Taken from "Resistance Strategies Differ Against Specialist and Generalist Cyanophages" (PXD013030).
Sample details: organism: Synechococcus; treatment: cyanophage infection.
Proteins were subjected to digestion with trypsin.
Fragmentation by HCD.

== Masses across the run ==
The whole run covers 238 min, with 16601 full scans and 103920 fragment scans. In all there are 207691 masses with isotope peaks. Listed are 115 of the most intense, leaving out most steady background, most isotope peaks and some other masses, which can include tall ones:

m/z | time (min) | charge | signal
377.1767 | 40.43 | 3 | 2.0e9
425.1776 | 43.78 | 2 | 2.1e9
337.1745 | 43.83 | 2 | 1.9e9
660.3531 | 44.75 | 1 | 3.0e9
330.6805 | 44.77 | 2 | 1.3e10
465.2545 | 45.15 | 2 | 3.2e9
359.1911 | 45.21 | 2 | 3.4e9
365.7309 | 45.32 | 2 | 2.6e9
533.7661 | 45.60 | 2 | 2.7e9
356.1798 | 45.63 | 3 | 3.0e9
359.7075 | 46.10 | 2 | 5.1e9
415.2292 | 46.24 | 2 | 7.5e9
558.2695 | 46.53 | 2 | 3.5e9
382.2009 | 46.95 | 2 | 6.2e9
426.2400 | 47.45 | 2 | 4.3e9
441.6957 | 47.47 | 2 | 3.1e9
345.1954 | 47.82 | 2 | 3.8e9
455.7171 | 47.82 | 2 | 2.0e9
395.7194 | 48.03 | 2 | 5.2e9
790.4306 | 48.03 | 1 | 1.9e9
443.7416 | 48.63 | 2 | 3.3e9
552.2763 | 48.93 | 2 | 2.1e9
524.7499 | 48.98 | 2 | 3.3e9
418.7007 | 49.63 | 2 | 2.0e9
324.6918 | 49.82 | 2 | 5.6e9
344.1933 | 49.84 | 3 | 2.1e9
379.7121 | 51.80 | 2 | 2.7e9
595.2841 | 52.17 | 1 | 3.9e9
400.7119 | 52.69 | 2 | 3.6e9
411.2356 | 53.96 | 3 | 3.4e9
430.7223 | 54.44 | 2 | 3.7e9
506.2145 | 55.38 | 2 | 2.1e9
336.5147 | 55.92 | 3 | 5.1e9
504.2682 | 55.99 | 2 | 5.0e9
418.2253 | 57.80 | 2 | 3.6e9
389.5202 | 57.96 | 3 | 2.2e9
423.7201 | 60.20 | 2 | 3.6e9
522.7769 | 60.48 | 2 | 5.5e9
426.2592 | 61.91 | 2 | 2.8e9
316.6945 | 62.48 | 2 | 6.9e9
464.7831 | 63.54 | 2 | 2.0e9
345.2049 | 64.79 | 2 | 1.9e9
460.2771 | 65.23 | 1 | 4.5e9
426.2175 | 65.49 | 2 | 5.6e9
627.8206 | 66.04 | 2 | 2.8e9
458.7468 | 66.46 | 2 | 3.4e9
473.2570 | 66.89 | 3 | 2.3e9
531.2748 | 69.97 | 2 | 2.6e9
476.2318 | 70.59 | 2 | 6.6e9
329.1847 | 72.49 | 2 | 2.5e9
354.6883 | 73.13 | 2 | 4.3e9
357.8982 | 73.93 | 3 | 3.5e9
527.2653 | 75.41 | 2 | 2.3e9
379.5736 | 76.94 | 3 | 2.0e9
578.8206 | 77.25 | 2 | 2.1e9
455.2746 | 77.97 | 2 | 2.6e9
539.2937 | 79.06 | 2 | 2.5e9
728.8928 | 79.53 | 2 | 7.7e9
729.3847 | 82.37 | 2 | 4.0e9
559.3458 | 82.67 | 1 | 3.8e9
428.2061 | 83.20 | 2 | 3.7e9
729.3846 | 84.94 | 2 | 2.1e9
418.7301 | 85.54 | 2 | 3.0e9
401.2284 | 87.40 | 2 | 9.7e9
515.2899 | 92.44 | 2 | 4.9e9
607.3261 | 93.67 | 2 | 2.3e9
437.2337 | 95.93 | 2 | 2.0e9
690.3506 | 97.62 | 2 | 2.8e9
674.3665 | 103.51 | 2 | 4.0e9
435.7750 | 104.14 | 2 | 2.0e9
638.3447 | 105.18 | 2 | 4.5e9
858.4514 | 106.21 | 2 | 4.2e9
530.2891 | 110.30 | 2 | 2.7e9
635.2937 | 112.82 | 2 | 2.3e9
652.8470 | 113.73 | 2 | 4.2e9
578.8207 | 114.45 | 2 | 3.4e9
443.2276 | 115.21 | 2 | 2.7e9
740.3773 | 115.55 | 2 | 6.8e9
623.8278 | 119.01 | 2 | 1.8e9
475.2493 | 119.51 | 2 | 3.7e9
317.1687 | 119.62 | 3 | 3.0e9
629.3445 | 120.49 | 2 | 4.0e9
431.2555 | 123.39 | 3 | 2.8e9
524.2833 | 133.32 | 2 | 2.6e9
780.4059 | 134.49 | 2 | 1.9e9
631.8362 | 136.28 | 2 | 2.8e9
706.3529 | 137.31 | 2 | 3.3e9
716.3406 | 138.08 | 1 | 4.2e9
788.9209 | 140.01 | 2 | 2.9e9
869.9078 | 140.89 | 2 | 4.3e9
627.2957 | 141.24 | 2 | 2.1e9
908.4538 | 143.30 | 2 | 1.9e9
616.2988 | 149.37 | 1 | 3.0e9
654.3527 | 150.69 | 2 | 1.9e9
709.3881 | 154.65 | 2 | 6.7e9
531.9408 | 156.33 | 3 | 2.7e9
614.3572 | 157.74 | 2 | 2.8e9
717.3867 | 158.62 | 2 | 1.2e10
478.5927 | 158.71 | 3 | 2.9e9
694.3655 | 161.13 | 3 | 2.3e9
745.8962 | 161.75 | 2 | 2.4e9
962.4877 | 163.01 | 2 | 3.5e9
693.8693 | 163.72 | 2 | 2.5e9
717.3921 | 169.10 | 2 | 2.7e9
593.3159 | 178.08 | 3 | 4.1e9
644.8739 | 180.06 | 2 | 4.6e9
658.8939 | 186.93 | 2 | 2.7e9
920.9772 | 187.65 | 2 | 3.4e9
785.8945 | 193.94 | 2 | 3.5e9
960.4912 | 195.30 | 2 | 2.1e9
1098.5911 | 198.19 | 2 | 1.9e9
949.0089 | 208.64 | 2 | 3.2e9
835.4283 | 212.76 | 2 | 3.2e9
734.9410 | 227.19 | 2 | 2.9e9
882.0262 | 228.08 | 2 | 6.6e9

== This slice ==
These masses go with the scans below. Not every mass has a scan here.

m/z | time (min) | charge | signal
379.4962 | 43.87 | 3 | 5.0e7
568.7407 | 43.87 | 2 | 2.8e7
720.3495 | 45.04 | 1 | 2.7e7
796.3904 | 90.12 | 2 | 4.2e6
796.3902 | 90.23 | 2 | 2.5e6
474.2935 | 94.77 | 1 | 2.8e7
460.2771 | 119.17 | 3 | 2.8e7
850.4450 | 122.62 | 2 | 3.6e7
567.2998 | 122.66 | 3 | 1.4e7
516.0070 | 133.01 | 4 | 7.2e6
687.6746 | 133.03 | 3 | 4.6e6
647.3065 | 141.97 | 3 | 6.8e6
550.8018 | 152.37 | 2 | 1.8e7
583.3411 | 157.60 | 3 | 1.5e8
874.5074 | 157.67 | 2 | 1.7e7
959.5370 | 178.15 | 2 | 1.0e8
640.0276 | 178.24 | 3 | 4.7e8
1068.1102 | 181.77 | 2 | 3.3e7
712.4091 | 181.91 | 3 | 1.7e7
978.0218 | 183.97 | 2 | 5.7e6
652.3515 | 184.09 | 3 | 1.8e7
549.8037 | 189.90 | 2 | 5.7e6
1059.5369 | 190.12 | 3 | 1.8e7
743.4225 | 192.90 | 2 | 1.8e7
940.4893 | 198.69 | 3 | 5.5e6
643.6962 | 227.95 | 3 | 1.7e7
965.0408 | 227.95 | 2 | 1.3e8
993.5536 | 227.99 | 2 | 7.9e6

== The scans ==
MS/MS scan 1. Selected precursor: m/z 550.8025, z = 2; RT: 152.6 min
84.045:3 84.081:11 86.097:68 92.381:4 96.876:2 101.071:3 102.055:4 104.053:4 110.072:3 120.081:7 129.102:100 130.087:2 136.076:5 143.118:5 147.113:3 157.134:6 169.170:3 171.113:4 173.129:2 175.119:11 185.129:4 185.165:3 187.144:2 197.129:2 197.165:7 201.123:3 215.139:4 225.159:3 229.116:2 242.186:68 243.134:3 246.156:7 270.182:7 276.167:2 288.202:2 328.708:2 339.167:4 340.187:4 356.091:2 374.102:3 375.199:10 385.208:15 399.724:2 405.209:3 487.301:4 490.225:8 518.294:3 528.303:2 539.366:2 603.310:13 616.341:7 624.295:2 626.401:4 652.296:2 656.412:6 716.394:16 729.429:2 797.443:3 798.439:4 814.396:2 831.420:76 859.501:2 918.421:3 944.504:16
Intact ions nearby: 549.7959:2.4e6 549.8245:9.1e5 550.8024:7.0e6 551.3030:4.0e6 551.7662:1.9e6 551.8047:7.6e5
Match: VGLDLADELR
P(correct): 0.40
Close rivals: VLGDLADELR (confidence 0.35)
The peaks leave doubt about the order of one residue pair.
Fragment assignments, assuming the first: 175.119 (y1) | 288.202 (y2) | 603.310 (y5) | 716.394 (y6) | 831.420 (y7) | 944.504 (y8) | 270.182 (b3) | 385.208 (b4) | 814.396 (y7-NH3) | 129.102 (a2) | 242.186 (a3) | 143.118 (internal GL-CO) | 157.134 (internal LA-CO) | 171.113 (internal GL) | 185.129 (internal LA) | 201.123 (internal LD-CO) | 215.139 (internal EL-CO) | 229.116 (internal LD) | 243.134 (internal EL) | 84.045 (immonium E-H2O) | 86.097 (immonium L/I) | 102.055 (immonium E)

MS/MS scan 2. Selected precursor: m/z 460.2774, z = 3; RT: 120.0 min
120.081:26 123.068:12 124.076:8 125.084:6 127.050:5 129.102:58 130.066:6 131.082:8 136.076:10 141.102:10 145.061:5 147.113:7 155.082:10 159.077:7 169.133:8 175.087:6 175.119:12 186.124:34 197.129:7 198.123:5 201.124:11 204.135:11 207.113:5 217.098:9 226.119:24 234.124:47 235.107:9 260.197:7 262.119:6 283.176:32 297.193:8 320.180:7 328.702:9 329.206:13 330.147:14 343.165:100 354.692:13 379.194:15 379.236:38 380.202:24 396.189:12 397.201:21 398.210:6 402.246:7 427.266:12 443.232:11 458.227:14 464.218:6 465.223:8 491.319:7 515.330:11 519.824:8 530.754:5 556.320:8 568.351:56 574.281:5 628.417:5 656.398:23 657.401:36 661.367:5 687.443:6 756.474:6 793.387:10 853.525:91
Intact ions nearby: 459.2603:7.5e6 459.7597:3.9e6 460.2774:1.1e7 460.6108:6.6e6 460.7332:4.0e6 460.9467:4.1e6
Match: GSVPGKPGALLNIR
P(correct): 0.99
Close rivals: n/a
Fragment assignments: 175.119 (y1) | 402.246 (y3) | 515.330 (y4) | 628.417 (y5) | 756.474 (y7) | 853.525 (y8) | 427.266 (y8 2+) | 491.319 (y9 2+) | 519.824 (y10 2+) | 568.351 (y11 2+) | 379.236 (y11 3+) | 145.061 (b2) | 127.050 (b2-H2O) | 226.119 (b3-H2O) | 283.176 (internal PGK)

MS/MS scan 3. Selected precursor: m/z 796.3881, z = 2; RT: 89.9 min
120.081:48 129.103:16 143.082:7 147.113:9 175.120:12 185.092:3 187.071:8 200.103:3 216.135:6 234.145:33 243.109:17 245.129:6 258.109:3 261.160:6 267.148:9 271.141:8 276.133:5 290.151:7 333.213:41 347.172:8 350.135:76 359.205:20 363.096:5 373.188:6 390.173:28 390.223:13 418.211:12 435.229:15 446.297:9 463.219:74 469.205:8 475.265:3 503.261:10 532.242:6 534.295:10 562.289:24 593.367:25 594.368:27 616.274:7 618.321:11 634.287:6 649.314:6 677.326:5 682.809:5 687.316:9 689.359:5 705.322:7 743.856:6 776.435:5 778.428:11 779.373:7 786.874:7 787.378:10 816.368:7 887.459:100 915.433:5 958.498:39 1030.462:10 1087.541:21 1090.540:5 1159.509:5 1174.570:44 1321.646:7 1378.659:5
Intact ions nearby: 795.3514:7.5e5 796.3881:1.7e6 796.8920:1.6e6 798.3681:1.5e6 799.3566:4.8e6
Match: AAAGFSEAPTASATPSR
P(correct): 0.99
Close rivals: n/a
Fragment assignments: 175.120 (y1) | 359.205 (y3) | 618.321 (y6) | 689.359 (y7) | 887.459 (y9) | 958.498 (y10) | 1087.541 (y11) | 1174.570 (y12) | 1321.646 (y13) | 1378.659 (y14) | 143.082 (b2) | 271.141 (b4) | 418.211 (b5) | 634.287 (b7) | 705.322 (b8) | 435.229 (y9-H2O 2+) | 616.274 (b7-H2O) | 687.316 (b8-H2O) | 677.326 (a8) | 787.378 (parent-H2O 2+) | 185.092 (internal PS) | 200.103 (internal AAG) | 276.133 (internal AGF) | 347.172 (internal AAGF) | 120.081 (immonium F)

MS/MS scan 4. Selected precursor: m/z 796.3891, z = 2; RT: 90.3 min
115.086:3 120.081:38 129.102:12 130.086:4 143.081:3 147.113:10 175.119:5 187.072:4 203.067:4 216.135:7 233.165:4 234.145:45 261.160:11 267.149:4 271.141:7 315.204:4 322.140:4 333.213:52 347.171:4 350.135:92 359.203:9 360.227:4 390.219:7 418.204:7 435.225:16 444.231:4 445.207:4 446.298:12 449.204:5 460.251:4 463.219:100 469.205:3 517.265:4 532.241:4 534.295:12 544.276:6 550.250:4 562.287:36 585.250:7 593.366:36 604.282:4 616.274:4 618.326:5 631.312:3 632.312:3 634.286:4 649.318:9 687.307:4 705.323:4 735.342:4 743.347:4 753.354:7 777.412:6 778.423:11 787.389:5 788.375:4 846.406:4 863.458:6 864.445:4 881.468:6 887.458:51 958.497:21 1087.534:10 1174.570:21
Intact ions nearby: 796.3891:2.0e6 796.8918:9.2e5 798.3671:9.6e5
Same precursor as scan 3 and at about the same time. Shared peaks include scan 3's b8, y1, y3, y6, y9, y10, y11 and y12.
Match: AAAGFSEAPTASATPSR
P(correct): 0.99
Close rivals: n/a
Fragment assignments: 175.119 (y1) | 359.203 (y3) | 460.251 (y4) | 618.326 (y6) | 887.458 (y9) | 444.231 (y9 2+) | 958.497 (y10) | 1087.534 (y11) | 544.276 (y11 2+) | 1174.570 (y12) | 143.081 (b2) | 271.141 (b4) | 418.204 (b5) | 634.286 (b7) | 705.323 (b8) | 435.225 (y9-H2O 2+) | 616.274 (b7-H2O) | 687.307 (b8-H2O) | 115.086 (a2) | 787.389 (parent-H2O 2+) | 347.171 (internal AAGF) | 120.081 (immonium F)

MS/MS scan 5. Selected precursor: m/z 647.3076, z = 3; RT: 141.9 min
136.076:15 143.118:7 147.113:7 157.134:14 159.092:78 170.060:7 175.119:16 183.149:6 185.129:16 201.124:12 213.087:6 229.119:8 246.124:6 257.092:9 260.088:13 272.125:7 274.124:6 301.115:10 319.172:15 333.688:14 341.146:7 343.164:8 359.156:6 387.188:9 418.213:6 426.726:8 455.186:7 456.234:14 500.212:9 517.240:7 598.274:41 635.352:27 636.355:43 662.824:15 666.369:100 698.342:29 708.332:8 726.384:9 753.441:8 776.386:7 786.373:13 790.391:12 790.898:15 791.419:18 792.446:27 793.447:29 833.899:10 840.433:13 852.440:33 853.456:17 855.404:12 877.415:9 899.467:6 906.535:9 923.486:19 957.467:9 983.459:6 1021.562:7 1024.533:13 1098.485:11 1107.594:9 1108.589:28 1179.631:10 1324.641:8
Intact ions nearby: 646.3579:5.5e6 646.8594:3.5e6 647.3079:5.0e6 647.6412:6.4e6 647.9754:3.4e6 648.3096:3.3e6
Match: WSDGVAGGDATAWPLHGSR
P(correct): 0.99
Close rivals: n/a
Fragment assignments: 175.119 (y1) | 319.172 (y3) | 456.234 (y4) | 666.369 (y6) | 333.688 (y6 2+) | 852.440 (y7) | 426.726 (y7 2+) | 923.486 (y8) | 1024.533 (y9) | 1324.641 (y13) | 662.824 (y13 2+) | 698.342 (y14 2+) | 776.386 (y16 2+) | 833.899 (y17 2+) | 877.415 (y18 2+) | 418.213 (y7-NH3 2+) | 246.124 (a2) | 260.088 (internal SDG) | 272.125 (internal DGV) | 301.115 (internal AGGD) | 343.164 (internal DGVA) | 359.156 (internal SDGV) | 159.092 (immonium W)

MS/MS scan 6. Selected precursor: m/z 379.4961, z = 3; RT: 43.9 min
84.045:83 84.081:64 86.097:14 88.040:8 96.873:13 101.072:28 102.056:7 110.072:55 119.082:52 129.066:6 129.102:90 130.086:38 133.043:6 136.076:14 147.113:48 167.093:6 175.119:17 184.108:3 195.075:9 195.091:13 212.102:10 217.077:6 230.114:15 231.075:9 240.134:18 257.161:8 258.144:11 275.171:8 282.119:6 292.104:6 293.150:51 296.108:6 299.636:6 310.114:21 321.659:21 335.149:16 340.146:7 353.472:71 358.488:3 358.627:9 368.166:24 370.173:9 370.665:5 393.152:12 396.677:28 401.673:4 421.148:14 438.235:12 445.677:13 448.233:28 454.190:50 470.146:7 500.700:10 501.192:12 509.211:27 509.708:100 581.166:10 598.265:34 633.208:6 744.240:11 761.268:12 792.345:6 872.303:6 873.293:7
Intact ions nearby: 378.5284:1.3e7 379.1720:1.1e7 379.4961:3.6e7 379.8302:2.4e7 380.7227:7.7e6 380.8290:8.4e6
Match: TQDGHC(cam)YQK
P(correct): 0.90
Close rivals: n/a
Fragment assignments: 147.113 (y1) | 275.171 (y2) | 438.235 (y3) | 598.265 (y4) | 299.636 (y4 2+) | 368.166 (y5 2+) | 792.345 (y6) | 396.677 (y6 2+) | 454.190 (y7 2+) | 230.114 (b2) | 129.102 (y1-H2O) | 130.086 (y1-NH3) | 257.161 (y2-H2O) | 258.144 (y2-NH3) | 445.677 (y7-NH3 2+) | 509.211 (y8-H2O 2+) | 509.708 (y8-NH3 2+) | 212.102 (b2-H2O) | 310.114 (internal DGH) | 470.146 (internal DGHC(cam)) | 84.045 (immonium Q-NH3) | 84.081 (immonium K-NH3) | 88.040 (immonium D) | 101.072 (immonium Q) | 110.072 (immonium H) | 133.043 (immonium C(cam)) | 136.076 (immonium Y)

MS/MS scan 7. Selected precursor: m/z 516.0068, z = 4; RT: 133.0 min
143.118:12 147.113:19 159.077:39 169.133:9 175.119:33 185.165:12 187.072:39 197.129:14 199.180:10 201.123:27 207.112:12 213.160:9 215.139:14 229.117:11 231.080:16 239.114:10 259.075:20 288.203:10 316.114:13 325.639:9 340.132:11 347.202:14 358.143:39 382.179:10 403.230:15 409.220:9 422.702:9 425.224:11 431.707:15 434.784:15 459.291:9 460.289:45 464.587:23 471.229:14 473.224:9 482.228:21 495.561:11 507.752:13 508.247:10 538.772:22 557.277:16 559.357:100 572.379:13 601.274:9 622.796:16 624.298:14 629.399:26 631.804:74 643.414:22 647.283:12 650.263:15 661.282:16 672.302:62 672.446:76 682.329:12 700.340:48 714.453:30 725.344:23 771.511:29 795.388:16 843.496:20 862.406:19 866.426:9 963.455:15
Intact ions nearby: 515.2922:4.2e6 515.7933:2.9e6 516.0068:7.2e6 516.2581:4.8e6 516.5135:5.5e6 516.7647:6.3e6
Match: VTHASFGVGEITHTFGSGEK
P(correct): 0.99
Close rivals: n/a
Fragment assignments: 147.113 (y1) | 624.298 (y6) | 725.344 (y7) | 862.406 (y8) | 431.707 (y8 2+) | 963.455 (y9) | 482.228 (y9 2+) | 538.772 (y10 2+) | 631.804 (y12 2+) | 201.123 (b2) | 409.220 (b4) | 700.340 (b7) | 422.702 (y8-H2O 2+) | 473.224 (y9-H2O 2+) | 622.796 (y12-H2O 2+) | 682.329 (b7-H2O)

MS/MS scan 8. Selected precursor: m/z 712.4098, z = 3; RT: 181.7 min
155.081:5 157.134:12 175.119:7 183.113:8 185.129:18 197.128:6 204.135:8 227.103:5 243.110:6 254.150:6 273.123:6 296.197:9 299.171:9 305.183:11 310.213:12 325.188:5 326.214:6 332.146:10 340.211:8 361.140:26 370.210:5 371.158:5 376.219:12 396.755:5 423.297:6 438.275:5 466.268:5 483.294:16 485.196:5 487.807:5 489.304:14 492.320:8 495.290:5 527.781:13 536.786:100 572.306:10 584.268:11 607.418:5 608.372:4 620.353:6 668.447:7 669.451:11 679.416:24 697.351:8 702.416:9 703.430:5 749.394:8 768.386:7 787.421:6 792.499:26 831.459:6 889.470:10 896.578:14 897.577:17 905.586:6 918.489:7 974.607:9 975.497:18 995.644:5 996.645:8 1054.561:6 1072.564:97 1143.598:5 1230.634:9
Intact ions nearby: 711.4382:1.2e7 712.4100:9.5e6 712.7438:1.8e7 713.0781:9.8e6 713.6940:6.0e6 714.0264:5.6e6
Match: LALGQPVLLSAPGSENVIATGK
P(correct): 0.99
Close rivals: n/a
Fragment assignments: 204.135 (y2) | 305.183 (y3) | 376.219 (y4) | 489.304 (y5) | 702.416 (y7) | 831.459 (y8) | 918.489 (y9) | 1072.564 (y11) | 536.786 (y11 2+) | 1143.598 (y12) | 572.306 (y12 2+) | 1230.634 (y13) | 185.129 (b2) | 483.294 (b5) | 679.416 (b7) | 792.499 (b8) | 905.586 (b9) | 1054.561 (y11-H2O) | 527.781 (y11-H2O 2+) | 466.268 (b5-NH3) | 974.607 (b10-H2O) | 157.134 (a2) | 155.081 (internal PG) | 197.128 (internal PV) | 299.171 (internal LGQ) | 310.213 (internal PVL) | 325.188 (internal QPV) | 370.210 (internal ALGQ) | 371.158 (internal PGSE) | 423.297 (internal PVLL) | 438.275 (internal QPVL) | 485.196 (internal PGSEN) | 584.268 (internal PGSENV)

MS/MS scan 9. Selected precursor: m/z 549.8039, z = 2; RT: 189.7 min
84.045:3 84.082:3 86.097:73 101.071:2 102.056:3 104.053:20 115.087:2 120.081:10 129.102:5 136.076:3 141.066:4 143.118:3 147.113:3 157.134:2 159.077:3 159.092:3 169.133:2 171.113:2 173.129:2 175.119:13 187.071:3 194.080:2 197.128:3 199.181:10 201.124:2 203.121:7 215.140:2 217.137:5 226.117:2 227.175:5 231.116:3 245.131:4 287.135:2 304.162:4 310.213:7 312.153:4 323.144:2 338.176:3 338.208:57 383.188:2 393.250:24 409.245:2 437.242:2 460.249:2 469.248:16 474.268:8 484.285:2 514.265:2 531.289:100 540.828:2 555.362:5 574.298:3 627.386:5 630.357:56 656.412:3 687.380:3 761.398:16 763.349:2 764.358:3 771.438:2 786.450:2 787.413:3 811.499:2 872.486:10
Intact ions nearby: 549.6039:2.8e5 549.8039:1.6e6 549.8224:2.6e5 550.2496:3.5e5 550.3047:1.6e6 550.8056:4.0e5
Match: (pyro)-QLLMVGGIER
P(correct): 0.99
Close rivals: n/a
Fragment assignments: 175.119 (y1) | 304.162 (y2) | 474.268 (y4) | 531.289 (y5) | 630.357 (y6) | 761.398 (y7) | 338.208 (b3) | 469.248 (b4) | 287.135 (y2-NH3) | 514.265 (y5-NH3) | 84.045 (a1) | 197.128 (a2) | 310.213 (a3) | 143.118 (internal GI-CO) | 171.113 (internal GI) | 199.181 (internal LL-CO) | 203.121 (internal MV-CO) | 217.137 (internal LM-CO) | 227.175 (internal LL) | 231.116 (internal MV) | 245.131 (internal LM) | 86.097 (immonium L/I) | 101.071 (immonium Q) | 102.056 (immonium E) | 104.053 (immonium M)

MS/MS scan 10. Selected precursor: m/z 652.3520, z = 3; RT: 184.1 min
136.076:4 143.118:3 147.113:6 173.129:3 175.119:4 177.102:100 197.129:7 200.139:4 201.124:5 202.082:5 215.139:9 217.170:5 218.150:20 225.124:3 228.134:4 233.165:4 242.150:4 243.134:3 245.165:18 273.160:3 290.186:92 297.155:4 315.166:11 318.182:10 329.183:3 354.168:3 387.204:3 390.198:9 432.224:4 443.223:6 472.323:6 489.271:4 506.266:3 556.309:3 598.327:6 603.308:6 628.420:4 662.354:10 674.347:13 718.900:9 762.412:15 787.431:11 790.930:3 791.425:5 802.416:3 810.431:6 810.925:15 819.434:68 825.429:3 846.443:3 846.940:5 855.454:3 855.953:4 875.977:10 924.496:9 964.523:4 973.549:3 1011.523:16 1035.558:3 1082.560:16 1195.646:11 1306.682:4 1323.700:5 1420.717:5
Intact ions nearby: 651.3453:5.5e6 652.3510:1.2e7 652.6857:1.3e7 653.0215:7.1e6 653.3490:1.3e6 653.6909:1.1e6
Match: (cam)-FINSLQLASHLANVGDAK
P(correct): 0.80
Close rivals: n/a
Fragment assignments: 147.113 (y1) | 218.150 (y2) | 390.198 (y4) | 489.271 (y5) | 603.308 (y6) | 674.347 (y7) | 787.431 (y8) | 924.496 (y9) | 1011.523 (y10) | 506.266 (y10 2+) | 1082.560 (y11) | 1195.646 (y12) | 598.327 (y12 2+) | 1323.700 (y13) | 662.354 (y13 2+) | 718.900 (y14 2+) | 762.412 (y15 2+) | 819.434 (y16 2+) | 875.977 (y17 2+) | 318.182 (b2) | 432.224 (b3) | 200.139 (y2-H2O) | 201.124 (y2-NH3) | 315.166 (y3-H2O) | 1306.682 (y13-NH3) | 810.431 (y16-H2O 2+) | 810.925 (y16-NH3 2+) | 177.102 (a1) | 290.186 (a2) | 202.082 (internal NS) | 228.134 (internal IN) | 242.150 (internal LQ) | 329.183 (internal SLQ) | 443.223 (internal NSLQ)

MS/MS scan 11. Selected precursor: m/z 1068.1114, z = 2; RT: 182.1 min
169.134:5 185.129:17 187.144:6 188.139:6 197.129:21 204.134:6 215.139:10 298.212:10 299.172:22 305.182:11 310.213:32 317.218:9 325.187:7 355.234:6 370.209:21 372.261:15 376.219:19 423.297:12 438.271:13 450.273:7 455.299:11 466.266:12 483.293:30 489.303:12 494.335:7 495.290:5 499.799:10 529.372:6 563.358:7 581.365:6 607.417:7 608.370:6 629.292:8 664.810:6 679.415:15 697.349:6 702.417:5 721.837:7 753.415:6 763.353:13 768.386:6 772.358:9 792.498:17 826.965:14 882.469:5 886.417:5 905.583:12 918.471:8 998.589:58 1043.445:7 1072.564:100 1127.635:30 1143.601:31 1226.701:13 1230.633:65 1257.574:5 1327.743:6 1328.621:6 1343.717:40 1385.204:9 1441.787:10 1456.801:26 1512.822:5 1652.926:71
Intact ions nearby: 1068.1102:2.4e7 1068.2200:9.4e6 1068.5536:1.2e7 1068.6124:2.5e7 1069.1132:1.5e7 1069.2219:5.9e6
Same neutral mass as scan 8, at another charge and at about the same time. Shared peaks include scan 8's y2, y3, y4, y5, y7, y11, y12 and y13.
Match: LALGQPVLLSAPGSENVIATGK
P(correct): 0.99
Close rivals: n/a
Fragment assignments: 204.134 (y2) | 305.182 (y3) | 376.219 (y4) | 489.303 (y5) | 702.417 (y7) | 1072.564 (y11) | 1143.601 (y12) | 1230.633 (y13) | 1343.717 (y14) | 1456.801 (y15) | 1652.926 (y17) | 826.965 (y17 2+) | 185.129 (b2) | 298.212 (b3) | 355.234 (b4) | 483.293 (b5) | 679.415 (b7) | 792.498 (b8) | 905.583 (b9) | 466.266 (b5-NH3) | 455.299 (a5) | 169.134 (internal PV-CO) | 197.129 (internal PV) | 299.172 (internal LGQ) | 310.213 (internal PVL) | 325.187 (internal QPV) | 370.209 (internal ALGQ) | 423.297 (internal PVLL) | 438.271 (internal QPVL) | 581.365 (internal PVLLSA)

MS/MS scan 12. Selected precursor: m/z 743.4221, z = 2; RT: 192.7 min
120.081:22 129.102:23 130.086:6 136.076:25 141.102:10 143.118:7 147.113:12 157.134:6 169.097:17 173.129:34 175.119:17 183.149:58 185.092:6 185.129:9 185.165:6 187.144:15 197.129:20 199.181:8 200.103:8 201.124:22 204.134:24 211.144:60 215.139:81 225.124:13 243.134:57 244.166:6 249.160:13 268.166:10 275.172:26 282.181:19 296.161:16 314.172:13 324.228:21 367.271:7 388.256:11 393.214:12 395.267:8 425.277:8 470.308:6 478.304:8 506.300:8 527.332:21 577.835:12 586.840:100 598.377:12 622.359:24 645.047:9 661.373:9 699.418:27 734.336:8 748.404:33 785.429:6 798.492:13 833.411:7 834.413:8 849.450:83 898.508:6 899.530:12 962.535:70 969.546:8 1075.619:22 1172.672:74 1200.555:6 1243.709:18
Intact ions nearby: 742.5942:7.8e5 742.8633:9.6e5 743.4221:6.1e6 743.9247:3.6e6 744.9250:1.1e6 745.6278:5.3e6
Match: EIAPLLTSC(cam)LLAGK
P(correct): 0.99
Close rivals: n/a
Fragment assignments: 147.113 (y1) | 204.134 (y2) | 275.172 (y3) | 388.256 (y4) | 661.373 (y6) | 748.404 (y7) | 849.450 (y8) | 962.535 (y9) | 1075.619 (y10) | 1172.672 (y11) | 586.840 (y11 2+) | 1243.709 (y12) | 622.359 (y12 2+) | 243.134 (b2) | 314.172 (b3) | 129.102 (y1-H2O) | 130.086 (y1-NH3) | 577.835 (y11-H2O 2+) | 225.124 (b2-H2O) | 296.161 (b3-H2O) | 393.214 (b4-H2O) | 506.300 (b5-H2O) | 215.139 (a2) | 141.102 (internal AP-CO) | 157.134 (internal IA-CO) | 169.097 (internal AP) | 183.149 (internal PL-CO) | 185.129 (internal IA) | 211.144 (internal PL) | 282.181 (internal IAP) | 324.228 (internal PLL) | 395.267 (internal IAPL) | 425.277 (internal PLLT)

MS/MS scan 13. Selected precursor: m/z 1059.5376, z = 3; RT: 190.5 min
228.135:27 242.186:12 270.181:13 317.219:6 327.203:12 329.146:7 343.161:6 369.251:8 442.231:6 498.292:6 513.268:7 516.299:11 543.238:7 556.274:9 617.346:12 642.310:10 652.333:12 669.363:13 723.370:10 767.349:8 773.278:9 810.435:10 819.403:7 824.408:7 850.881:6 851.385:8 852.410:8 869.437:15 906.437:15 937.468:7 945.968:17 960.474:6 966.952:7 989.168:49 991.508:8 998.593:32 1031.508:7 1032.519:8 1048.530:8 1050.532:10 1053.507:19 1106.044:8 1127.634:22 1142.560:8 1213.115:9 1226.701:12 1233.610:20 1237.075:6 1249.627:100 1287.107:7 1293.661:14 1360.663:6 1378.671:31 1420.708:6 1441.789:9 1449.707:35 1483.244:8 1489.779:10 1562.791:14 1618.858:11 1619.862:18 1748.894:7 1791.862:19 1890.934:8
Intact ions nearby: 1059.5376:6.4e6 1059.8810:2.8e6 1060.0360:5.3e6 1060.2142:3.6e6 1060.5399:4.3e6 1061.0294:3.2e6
Match: LTLPM(ox)SGTGSAAM(ox)EATLANTVEPGDTVLVAVK
P(correct): 0.35
Close rivals: n/a
Fragment assignments: 317.219 (y3) | 998.593 (y10) | 1127.634 (y11) | 1226.701 (y12) | 1441.789 (y14) | 810.435 (b9-CH4SO)

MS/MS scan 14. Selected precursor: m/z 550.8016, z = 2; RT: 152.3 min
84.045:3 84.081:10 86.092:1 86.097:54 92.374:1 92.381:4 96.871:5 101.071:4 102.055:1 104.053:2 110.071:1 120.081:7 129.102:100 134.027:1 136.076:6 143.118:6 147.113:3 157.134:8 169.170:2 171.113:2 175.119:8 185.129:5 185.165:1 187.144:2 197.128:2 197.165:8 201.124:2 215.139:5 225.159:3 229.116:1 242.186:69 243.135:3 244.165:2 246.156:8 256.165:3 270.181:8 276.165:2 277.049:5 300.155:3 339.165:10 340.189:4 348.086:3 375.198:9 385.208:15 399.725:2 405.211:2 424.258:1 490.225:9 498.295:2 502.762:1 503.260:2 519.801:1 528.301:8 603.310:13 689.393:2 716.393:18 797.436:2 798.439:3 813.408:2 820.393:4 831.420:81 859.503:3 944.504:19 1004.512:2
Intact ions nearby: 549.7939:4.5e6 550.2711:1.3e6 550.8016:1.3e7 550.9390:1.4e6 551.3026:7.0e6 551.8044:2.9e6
Match: VLGDLADELR
P(correct): 0.60
Close rivals: VGLDLADELR (confidence 0.35)
The peaks leave doubt about the order of one residue pair.
Fragment assignments, assuming the first: 175.119 (y1) | 603.310 (y5) | 716.393 (y6) | 831.420 (y7) | 270.181 (b3) | 385.208 (b4) | 498.295 (b5) | 185.165 (a2) | 242.186 (a3) | 143.118 (internal LG-CO) | 157.134 (internal LA-CO) | 171.113 (internal LG) | 185.129 (internal LA) | 201.124 (internal DL-CO) | 215.139 (internal EL-CO) | 229.116 (internal DL) | 243.135 (internal EL) | 300.155 (internal DLA) | 84.045 (immonium E-H2O) | 86.097 (immonium L/I) | 102.055 (immonium E)

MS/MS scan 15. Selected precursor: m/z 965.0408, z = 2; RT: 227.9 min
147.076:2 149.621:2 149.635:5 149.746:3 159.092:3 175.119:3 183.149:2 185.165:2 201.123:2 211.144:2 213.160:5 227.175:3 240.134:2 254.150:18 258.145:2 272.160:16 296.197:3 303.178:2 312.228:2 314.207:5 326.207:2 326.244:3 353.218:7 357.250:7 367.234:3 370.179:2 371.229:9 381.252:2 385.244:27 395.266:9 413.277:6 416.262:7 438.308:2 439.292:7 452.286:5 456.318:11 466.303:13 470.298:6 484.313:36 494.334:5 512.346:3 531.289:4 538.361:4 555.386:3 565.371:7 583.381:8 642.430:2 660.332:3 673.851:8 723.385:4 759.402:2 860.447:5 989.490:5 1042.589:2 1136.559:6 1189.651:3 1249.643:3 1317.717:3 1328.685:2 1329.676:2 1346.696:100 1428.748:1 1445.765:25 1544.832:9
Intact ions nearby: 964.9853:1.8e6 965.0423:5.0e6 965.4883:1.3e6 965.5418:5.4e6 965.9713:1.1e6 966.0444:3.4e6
Match: ASLLVVPLFETVEDLQR
P(correct): 0.99
Close rivals: n/a
Fragment assignments: 175.119 (y1) | 303.178 (y2) | 416.262 (y3) | 531.289 (y4) | 660.332 (y5) | 759.402 (y6) | 860.447 (y7) | 989.490 (y8) | 1136.559 (y9) | 1249.643 (y10) | 1346.696 (y11) | 673.851 (y11 2+) | 1445.765 (y12) | 723.385 (y12 2+) | 1544.832 (y13) | 272.160 (b3) | 385.244 (b4) | 484.313 (b5) | 583.381 (b6) | 1328.685 (y11-H2O) | 1329.676 (y11-NH3) | 1428.748 (y12-NH3) | 254.150 (b3-H2O) | 367.234 (b4-H2O) | 466.303 (b5-H2O) | 565.371 (b6-H2O) | 357.250 (a4) | 456.318 (a5) | 555.386 (a6) | 183.149 (internal PL-CO) | 185.165 (internal LV-CO) | 201.123 (internal SL) | 211.144 (internal PL) | 213.160 (internal LV) | 227.175 (internal LL) | 296.197 (internal VVP) | 312.228 (internal LVV) | 314.207 (internal SLL) | 326.244 (internal LLV) | 413.277 (internal SLLV)

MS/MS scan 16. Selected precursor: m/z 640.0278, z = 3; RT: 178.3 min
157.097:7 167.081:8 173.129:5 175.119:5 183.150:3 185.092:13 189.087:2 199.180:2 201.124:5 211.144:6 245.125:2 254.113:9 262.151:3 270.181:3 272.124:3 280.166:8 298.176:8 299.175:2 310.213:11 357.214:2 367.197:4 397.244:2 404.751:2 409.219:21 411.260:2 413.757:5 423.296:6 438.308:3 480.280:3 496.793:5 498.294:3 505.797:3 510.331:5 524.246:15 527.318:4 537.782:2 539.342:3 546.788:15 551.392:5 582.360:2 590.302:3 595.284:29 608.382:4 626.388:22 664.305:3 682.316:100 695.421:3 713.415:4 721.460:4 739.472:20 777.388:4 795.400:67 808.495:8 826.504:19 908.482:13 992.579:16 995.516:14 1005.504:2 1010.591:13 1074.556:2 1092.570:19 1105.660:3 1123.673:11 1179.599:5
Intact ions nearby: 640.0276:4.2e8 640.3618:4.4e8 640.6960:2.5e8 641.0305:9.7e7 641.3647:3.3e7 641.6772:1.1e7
Match: STKPLVISPSILSADFSR
P(correct): 0.99
Close rivals: n/a
Fragment assignments: 175.119 (y1) | 262.151 (y2) | 409.219 (y3) | 524.246 (y4) | 595.284 (y5) | 682.316 (y6) | 795.400 (y7) | 908.482 (y8) | 995.516 (y9) | 1092.570 (y10) | 546.788 (y10 2+) | 1179.599 (y11) | 590.302 (y11 2+) | 189.087 (b2) | 527.318 (b5) | 626.388 (b6) | 739.472 (b7) | 826.504 (b8) | 413.757 (b8 2+) | 1010.591 (b10) | 505.797 (b10 2+) | 1123.673 (b11) | 245.125 (y2-NH3) | 254.113 (y4-NH3 2+) | 664.305 (y6-H2O) | 777.388 (y7-H2O) | 1074.556 (y10-H2O) | 537.782 (y10-H2O 2+) | 299.175 (b3-H2O) | 608.382 (b6-H2O) | 721.460 (b7-H2O) | 808.495 (b8-H2O) | 404.751 (b8-H2O 2+) | 992.579 (b10-H2O) | 496.793 (b10-H2O 2+) | 1105.660 (b11-H2O) | 157.097 (internal SP-CO) | 167.081 (internal SP-H2O) | 173.129 (internal IS-CO) | 183.150 (internal PL-CO) | 185.092 (internal SP) | 201.124 (internal IS) | 211.144 (internal PL) | 272.124 (internal SPS) | 280.166 (internal ISP-H2O) | 298.176 (internal ISP) | 310.213 (internal PLV) | 397.244 (internal VISP) | 411.260 (internal PSIL) | 423.296 (internal PLVI) | 438.308 (internal KPLV) | 498.294 (internal PSILS) | 510.331 (internal PLVIS)

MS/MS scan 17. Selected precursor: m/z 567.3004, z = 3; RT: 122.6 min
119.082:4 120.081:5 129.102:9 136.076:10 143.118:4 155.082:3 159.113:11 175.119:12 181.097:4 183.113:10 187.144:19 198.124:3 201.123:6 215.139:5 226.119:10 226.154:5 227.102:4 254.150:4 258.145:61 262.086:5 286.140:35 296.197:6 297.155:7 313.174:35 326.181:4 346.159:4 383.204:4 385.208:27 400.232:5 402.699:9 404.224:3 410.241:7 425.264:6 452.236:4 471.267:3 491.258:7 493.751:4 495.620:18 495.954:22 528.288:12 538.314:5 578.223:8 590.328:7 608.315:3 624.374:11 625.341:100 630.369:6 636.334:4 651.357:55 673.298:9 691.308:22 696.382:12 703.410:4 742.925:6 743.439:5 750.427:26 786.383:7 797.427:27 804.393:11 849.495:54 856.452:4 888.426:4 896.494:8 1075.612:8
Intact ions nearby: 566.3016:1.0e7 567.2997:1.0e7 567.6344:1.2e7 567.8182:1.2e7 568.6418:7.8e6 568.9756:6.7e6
Match: TC(cam)STQLLVTAPGAPQR
P(correct): 0.99
Close rivals: n/a
Fragment assignments: 175.119 (y1) | 400.232 (y3) | 471.267 (y4) | 528.288 (y5) | 625.341 (y6) | 313.174 (y6 2+) | 696.382 (y7) | 797.427 (y8) | 896.494 (y9) | 262.086 (b2) | 578.223 (b5) | 691.308 (b6) | 804.393 (b7) | 383.204 (y3-NH3) | 608.315 (y6-NH3) | 673.298 (b6-H2O) | 786.383 (b7-H2O) | 226.119 (internal APG) | 297.155 (internal APQ)

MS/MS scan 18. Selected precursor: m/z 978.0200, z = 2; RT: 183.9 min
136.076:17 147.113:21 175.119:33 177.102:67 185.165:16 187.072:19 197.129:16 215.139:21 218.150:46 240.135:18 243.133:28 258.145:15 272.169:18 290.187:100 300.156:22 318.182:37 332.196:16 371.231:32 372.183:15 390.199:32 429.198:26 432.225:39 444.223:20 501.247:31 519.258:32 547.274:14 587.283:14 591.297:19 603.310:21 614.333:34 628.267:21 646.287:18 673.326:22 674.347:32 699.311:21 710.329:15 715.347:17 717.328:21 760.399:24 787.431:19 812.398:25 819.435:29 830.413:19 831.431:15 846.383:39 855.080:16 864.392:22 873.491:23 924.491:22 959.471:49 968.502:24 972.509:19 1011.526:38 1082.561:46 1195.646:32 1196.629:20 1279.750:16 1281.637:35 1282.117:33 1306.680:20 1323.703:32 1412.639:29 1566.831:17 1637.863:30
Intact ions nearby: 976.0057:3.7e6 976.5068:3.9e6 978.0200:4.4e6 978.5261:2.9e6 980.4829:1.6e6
Match: (cam)-FINSLQLASHLANVGDAK
P(correct): 0.75
Close rivals: n/a
Fragment assignments: 147.113 (y1) | 218.150 (y2) | 390.199 (y4) | 603.310 (y6) | 674.347 (y7) | 787.431 (y8) | 924.491 (y9) | 1011.526 (y10) | 1082.561 (y11) | 1195.646 (y12) | 1323.703 (y13) | 1637.863 (y16) | 819.435 (y16 2+) | 318.182 (b2) | 432.225 (b3) | 519.258 (b4) | 760.399 (b6) | 873.491 (b7) | 1306.680 (y13-NH3) | 501.247 (b4-H2O) | 614.333 (b5-H2O) | 177.102 (a1) | 290.187 (a2) | 187.072 (internal DA)

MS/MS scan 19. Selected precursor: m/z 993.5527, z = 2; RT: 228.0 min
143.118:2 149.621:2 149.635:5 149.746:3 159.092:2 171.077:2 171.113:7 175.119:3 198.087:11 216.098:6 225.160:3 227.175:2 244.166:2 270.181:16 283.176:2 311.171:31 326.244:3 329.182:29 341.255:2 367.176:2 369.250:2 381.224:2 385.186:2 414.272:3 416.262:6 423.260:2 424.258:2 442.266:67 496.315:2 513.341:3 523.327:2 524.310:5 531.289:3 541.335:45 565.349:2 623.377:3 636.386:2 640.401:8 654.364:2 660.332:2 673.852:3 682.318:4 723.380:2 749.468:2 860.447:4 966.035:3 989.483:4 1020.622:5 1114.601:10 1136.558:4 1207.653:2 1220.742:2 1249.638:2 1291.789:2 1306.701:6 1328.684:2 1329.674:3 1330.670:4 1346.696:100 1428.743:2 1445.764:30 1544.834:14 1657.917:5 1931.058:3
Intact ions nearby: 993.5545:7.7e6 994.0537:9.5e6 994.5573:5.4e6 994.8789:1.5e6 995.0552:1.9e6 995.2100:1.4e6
Against scan 15, this peptide measures about 57.02 Da heavier. Shared peaks include that scan's y8, y9, y10, y11, y11 2+, y12, y12 2+ and y13. Moved by the same mass: that scan's b3 to 329.182, b4 to 442.266, b5 to 541.335, b6 to 640.401.
Match: (cam)-ASLLVVPLFETVEDLQR
P(correct): 0.55
Close rivals: n/a
Fragment assignments: 175.119 (y1) | 416.262 (y3) | 531.289 (y4) | 660.332 (y5) | 860.447 (y7) | 989.483 (y8) | 1136.558 (y9) | 1249.638 (y10) | 1346.696 (y11) | 673.852 (y11 2+) | 1445.764 (y12) | 723.380 (y12 2+) | 1544.834 (y13) | 1657.917 (y14) | 216.098 (b2) | 329.182 (b3) | 442.266 (b4) | 541.335 (b5) | 640.401 (b6) | 1328.684 (y11-H2O) | 1329.674 (y11-NH3) | 1428.743 (y12-NH3) | 198.087 (b2-H2O) | 311.171 (b3-H2O) | 424.258 (b4-H2O) | 523.327 (b5-H2O) | 414.272 (a4) | 513.341 (a5) | 227.175 (internal LL) | 326.244 (internal LLV) | 1330.670 (y11-NH3 13C)

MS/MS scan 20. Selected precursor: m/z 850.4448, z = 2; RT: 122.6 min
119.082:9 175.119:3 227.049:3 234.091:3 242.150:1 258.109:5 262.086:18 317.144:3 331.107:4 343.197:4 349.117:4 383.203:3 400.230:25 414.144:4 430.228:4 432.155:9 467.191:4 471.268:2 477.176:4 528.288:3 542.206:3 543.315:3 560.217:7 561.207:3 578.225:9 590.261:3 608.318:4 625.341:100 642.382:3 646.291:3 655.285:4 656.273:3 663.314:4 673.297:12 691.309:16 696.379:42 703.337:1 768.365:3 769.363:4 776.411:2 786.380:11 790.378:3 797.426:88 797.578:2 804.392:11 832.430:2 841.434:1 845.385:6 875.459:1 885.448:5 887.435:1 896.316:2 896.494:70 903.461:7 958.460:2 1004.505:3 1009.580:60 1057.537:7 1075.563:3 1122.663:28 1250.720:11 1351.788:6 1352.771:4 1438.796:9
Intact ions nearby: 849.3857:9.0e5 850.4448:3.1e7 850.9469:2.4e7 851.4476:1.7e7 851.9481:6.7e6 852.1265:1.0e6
The same neutral mass as scan 17, in a different charge state and at about the same time. The peaks in common include that scan's y1, y3, y4, y5, y6, y7, y8 and y9.
Match: TC(cam)STQLLVTAPGAPQR
P(correct): 0.99
Close rivals: n/a
Fragment assignments: 175.119 (y1) | 400.230 (y3) | 471.268 (y4) | 528.288 (y5) | 625.341 (y6) | 696.379 (y7) | 797.426 (y8) | 896.494 (y9) | 1009.580 (y10) | 1122.663 (y11) | 1250.720 (y12) | 1438.796 (y14) | 262.086 (b2) | 349.117 (b3) | 578.225 (b5) | 691.309 (b6) | 804.392 (b7) | 903.461 (b8) | 1004.505 (b9) | 383.203 (y3-NH3) | 608.318 (y6-NH3) | 331.107 (b3-H2O) | 432.155 (b4-H2O) | 560.217 (b5-H2O) | 673.297 (b6-H2O) | 786.380 (b7-H2O) | 885.448 (b8-H2O) | 1057.537 (b10-H2O) | 234.091 (a2) | 663.314 (a6) | 875.459 (a8) | 841.434 (parent-H2O 2+) | 242.150 (internal QL) | 317.144 (internal STQ) | 343.197 (internal TQL) | 430.228 (internal STQL) | 477.176 (internal C(cam)STQ)

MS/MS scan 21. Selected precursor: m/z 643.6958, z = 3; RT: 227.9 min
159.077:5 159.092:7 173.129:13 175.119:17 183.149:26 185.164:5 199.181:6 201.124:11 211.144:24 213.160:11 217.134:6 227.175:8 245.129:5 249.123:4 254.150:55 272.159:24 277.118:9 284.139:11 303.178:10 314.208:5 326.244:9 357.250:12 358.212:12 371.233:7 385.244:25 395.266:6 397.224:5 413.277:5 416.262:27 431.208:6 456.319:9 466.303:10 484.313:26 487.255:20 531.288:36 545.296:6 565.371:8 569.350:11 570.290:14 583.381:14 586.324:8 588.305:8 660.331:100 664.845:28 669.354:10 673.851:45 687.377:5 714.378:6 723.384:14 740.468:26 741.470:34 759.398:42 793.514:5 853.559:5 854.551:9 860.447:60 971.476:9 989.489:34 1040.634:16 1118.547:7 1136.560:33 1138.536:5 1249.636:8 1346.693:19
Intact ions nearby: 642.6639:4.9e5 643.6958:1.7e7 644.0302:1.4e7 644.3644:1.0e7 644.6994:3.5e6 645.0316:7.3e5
Same neutral mass as scan 15, in a different charge state and at about the same time. Shared peaks include scan 15's y6, y7, y8, y9, y10, y11, y11 2+ and y12 2+.
Match: ASLLVVPLFETVEDLQR
P(correct): 0.99
Close rivals: n/a
Fragment assignments: 175.119 (y1) | 303.178 (y2) | 416.262 (y3) | 531.288 (y4) | 660.331 (y5) | 759.398 (y6) | 860.447 (y7) | 989.489 (y8) | 1136.560 (y9) | 1249.636 (y10) | 1346.693 (y11) | 673.851 (y11 2+) | 723.384 (y12 2+) | 159.077 (b2) | 272.159 (b3) | 385.244 (b4) | 484.313 (b5) | 583.381 (b6) | 793.514 (b8) | 971.476 (y8-H2O) | 1118.547 (y9-H2O) | 664.845 (y11-H2O 2+) | 714.378 (y12-H2O 2+) | 254.150 (b3-H2O) | 466.303 (b5-H2O) | 565.371 (b6-H2O) | 357.250 (a4) | 456.319 (a5) | 173.129 (internal SL-CO) | 183.149 (internal PL-CO) | 185.164 (internal LV-CO) | 199.181 (internal LL-CO) | 201.124 (internal SL) | 211.144 (internal PL) | 213.160 (internal LV) | 227.175 (internal LL) | 249.123 (internal FE-CO) | 277.118 (internal FE) | 314.208 (internal SLL) | 326.244 (internal LLV) | 358.212 (internal PLF) | 413.277 (internal SLLV) | 487.255 (internal PLFE) | 588.305 (internal PLFET)

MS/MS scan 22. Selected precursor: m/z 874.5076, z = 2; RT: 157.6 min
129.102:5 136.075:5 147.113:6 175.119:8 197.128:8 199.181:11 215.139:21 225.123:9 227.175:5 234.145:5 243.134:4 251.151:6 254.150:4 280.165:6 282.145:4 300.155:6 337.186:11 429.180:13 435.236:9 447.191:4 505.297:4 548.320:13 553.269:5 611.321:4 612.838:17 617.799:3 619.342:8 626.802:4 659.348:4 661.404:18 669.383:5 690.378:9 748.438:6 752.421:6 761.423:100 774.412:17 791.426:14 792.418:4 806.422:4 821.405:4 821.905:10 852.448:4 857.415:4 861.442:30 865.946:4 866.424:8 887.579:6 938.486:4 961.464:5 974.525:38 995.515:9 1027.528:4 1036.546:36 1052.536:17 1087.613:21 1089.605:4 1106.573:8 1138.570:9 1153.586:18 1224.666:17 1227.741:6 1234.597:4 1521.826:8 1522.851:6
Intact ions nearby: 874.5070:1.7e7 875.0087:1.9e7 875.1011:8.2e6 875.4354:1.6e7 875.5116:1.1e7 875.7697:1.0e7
Match: LIPSLHLLSPTTATQR
P(correct): 0.99
Close rivals: n/a
Fragment assignments: 175.119 (y1) | 774.412 (y7) | 861.442 (y8) | 974.525 (y9) | 1087.613 (y10) | 1224.666 (y11) | 612.838 (y11 2+) | 669.383 (y12 2+) | 1521.826 (y14) | 761.423 (y14 2+) | 227.175 (b2) | 661.404 (b6) | 887.579 (b8) | 659.348 (y6-H2O) | 752.421 (y14-H2O 2+) | 199.181 (a2) | 251.151 (internal LH) | 282.145 (internal PTT-H2O) | 300.155 (internal PTT) | 435.236 (internal PSLH) | 548.320 (internal PSLHL)

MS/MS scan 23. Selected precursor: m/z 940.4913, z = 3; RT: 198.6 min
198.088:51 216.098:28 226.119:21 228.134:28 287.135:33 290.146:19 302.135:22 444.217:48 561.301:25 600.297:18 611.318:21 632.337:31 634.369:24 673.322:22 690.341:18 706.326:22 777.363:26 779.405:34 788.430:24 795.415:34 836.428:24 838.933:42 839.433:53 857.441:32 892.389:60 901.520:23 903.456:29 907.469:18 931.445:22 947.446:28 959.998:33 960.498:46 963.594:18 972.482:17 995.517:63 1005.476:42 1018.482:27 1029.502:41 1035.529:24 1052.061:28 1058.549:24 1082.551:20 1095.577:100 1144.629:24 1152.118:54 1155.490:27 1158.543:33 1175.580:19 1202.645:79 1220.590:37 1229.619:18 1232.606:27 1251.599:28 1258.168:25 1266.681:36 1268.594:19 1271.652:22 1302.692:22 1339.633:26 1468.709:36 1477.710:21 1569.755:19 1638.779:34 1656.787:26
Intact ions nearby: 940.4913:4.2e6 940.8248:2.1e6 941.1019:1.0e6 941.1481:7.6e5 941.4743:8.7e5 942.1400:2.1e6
Match: GSAAQTLSLALESPLKTDQASDALQFR selected as M+1
P(correct): 0.99
Close rivals: n/a
Fragment assignments: 634.369 (y5) | 836.428 (y7) | 907.469 (y8) | 1035.529 (y9) | 1251.599 (y11) | 795.415 (y14 2+) | 838.933 (y15 2+) | 903.456 (y16 2+) | 959.998 (y17 2+) | 995.517 (y18 2+) | 1052.061 (y19 2+) | 1095.577 (y20 2+) | 1152.118 (y21 2+) | 1202.645 (y22 2+) | 1266.681 (y23 2+) | 216.098 (b3) | 287.135 (b4) | 1258.168 (y23-NH3 2+) | 198.088 (b3-H2O) | 611.318 (b7-H2O) | 839.433 (y15 2+ 13C) | 960.498 (y17 2+ 13C)

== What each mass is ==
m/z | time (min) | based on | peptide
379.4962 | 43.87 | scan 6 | TQDGHC(cam)YQK
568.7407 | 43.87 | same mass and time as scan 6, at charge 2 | TQDGHC(cam)YQK
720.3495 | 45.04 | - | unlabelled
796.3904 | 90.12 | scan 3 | AAAGFSEAPTASATPSR
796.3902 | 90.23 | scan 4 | AAAGFSEAPTASATPSR
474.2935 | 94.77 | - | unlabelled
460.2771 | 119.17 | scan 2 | GSVPGKPGALLNIR
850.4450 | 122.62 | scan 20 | TC(cam)STQLLVTAPGAPQR
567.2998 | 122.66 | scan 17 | TC(cam)STQLLVTAPGAPQR
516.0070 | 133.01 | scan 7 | VTHASFGVGEITHTFGSGEK
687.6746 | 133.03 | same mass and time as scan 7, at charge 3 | VTHASFGVGEITHTFGSGEK
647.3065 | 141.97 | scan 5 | WSDGVAGGDATAWPLHGSR
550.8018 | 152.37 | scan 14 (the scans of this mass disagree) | VLGDLADELR (uncertain)
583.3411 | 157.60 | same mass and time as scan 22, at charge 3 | LIPSLHLLSPTTATQR
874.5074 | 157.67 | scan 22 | LIPSLHLLSPTTATQR
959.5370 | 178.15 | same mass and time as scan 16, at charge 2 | STKPLVISPSILSADFSR
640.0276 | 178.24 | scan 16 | STKPLVISPSILSADFSR
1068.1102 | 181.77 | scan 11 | LALGQPVLLSAPGSENVIATGK
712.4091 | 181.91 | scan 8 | LALGQPVLLSAPGSENVIATGK
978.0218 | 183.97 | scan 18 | (cam)-FINSLQLASHLANVGDAK (uncertain)
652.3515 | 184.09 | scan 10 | (cam)-FINSLQLASHLANVGDAK (uncertain)
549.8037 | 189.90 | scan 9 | (pyro)-QLLMVGGIER
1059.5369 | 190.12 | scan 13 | LTLPM(ox)SGTGSAAM(ox)EATLANTVEPGDTVLVAVK (only a guess)
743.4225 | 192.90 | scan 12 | EIAPLLTSC(cam)LLAGK
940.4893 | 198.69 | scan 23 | GSAAQTLSLALESPLKTDQASDALQFR selected as M+1
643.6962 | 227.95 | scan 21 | ASLLVVPLFETVEDLQR
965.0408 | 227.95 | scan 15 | ASLLVVPLFETVEDLQR
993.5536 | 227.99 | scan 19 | (cam)-ASLLVVPLFETVEDLQR (uncertain)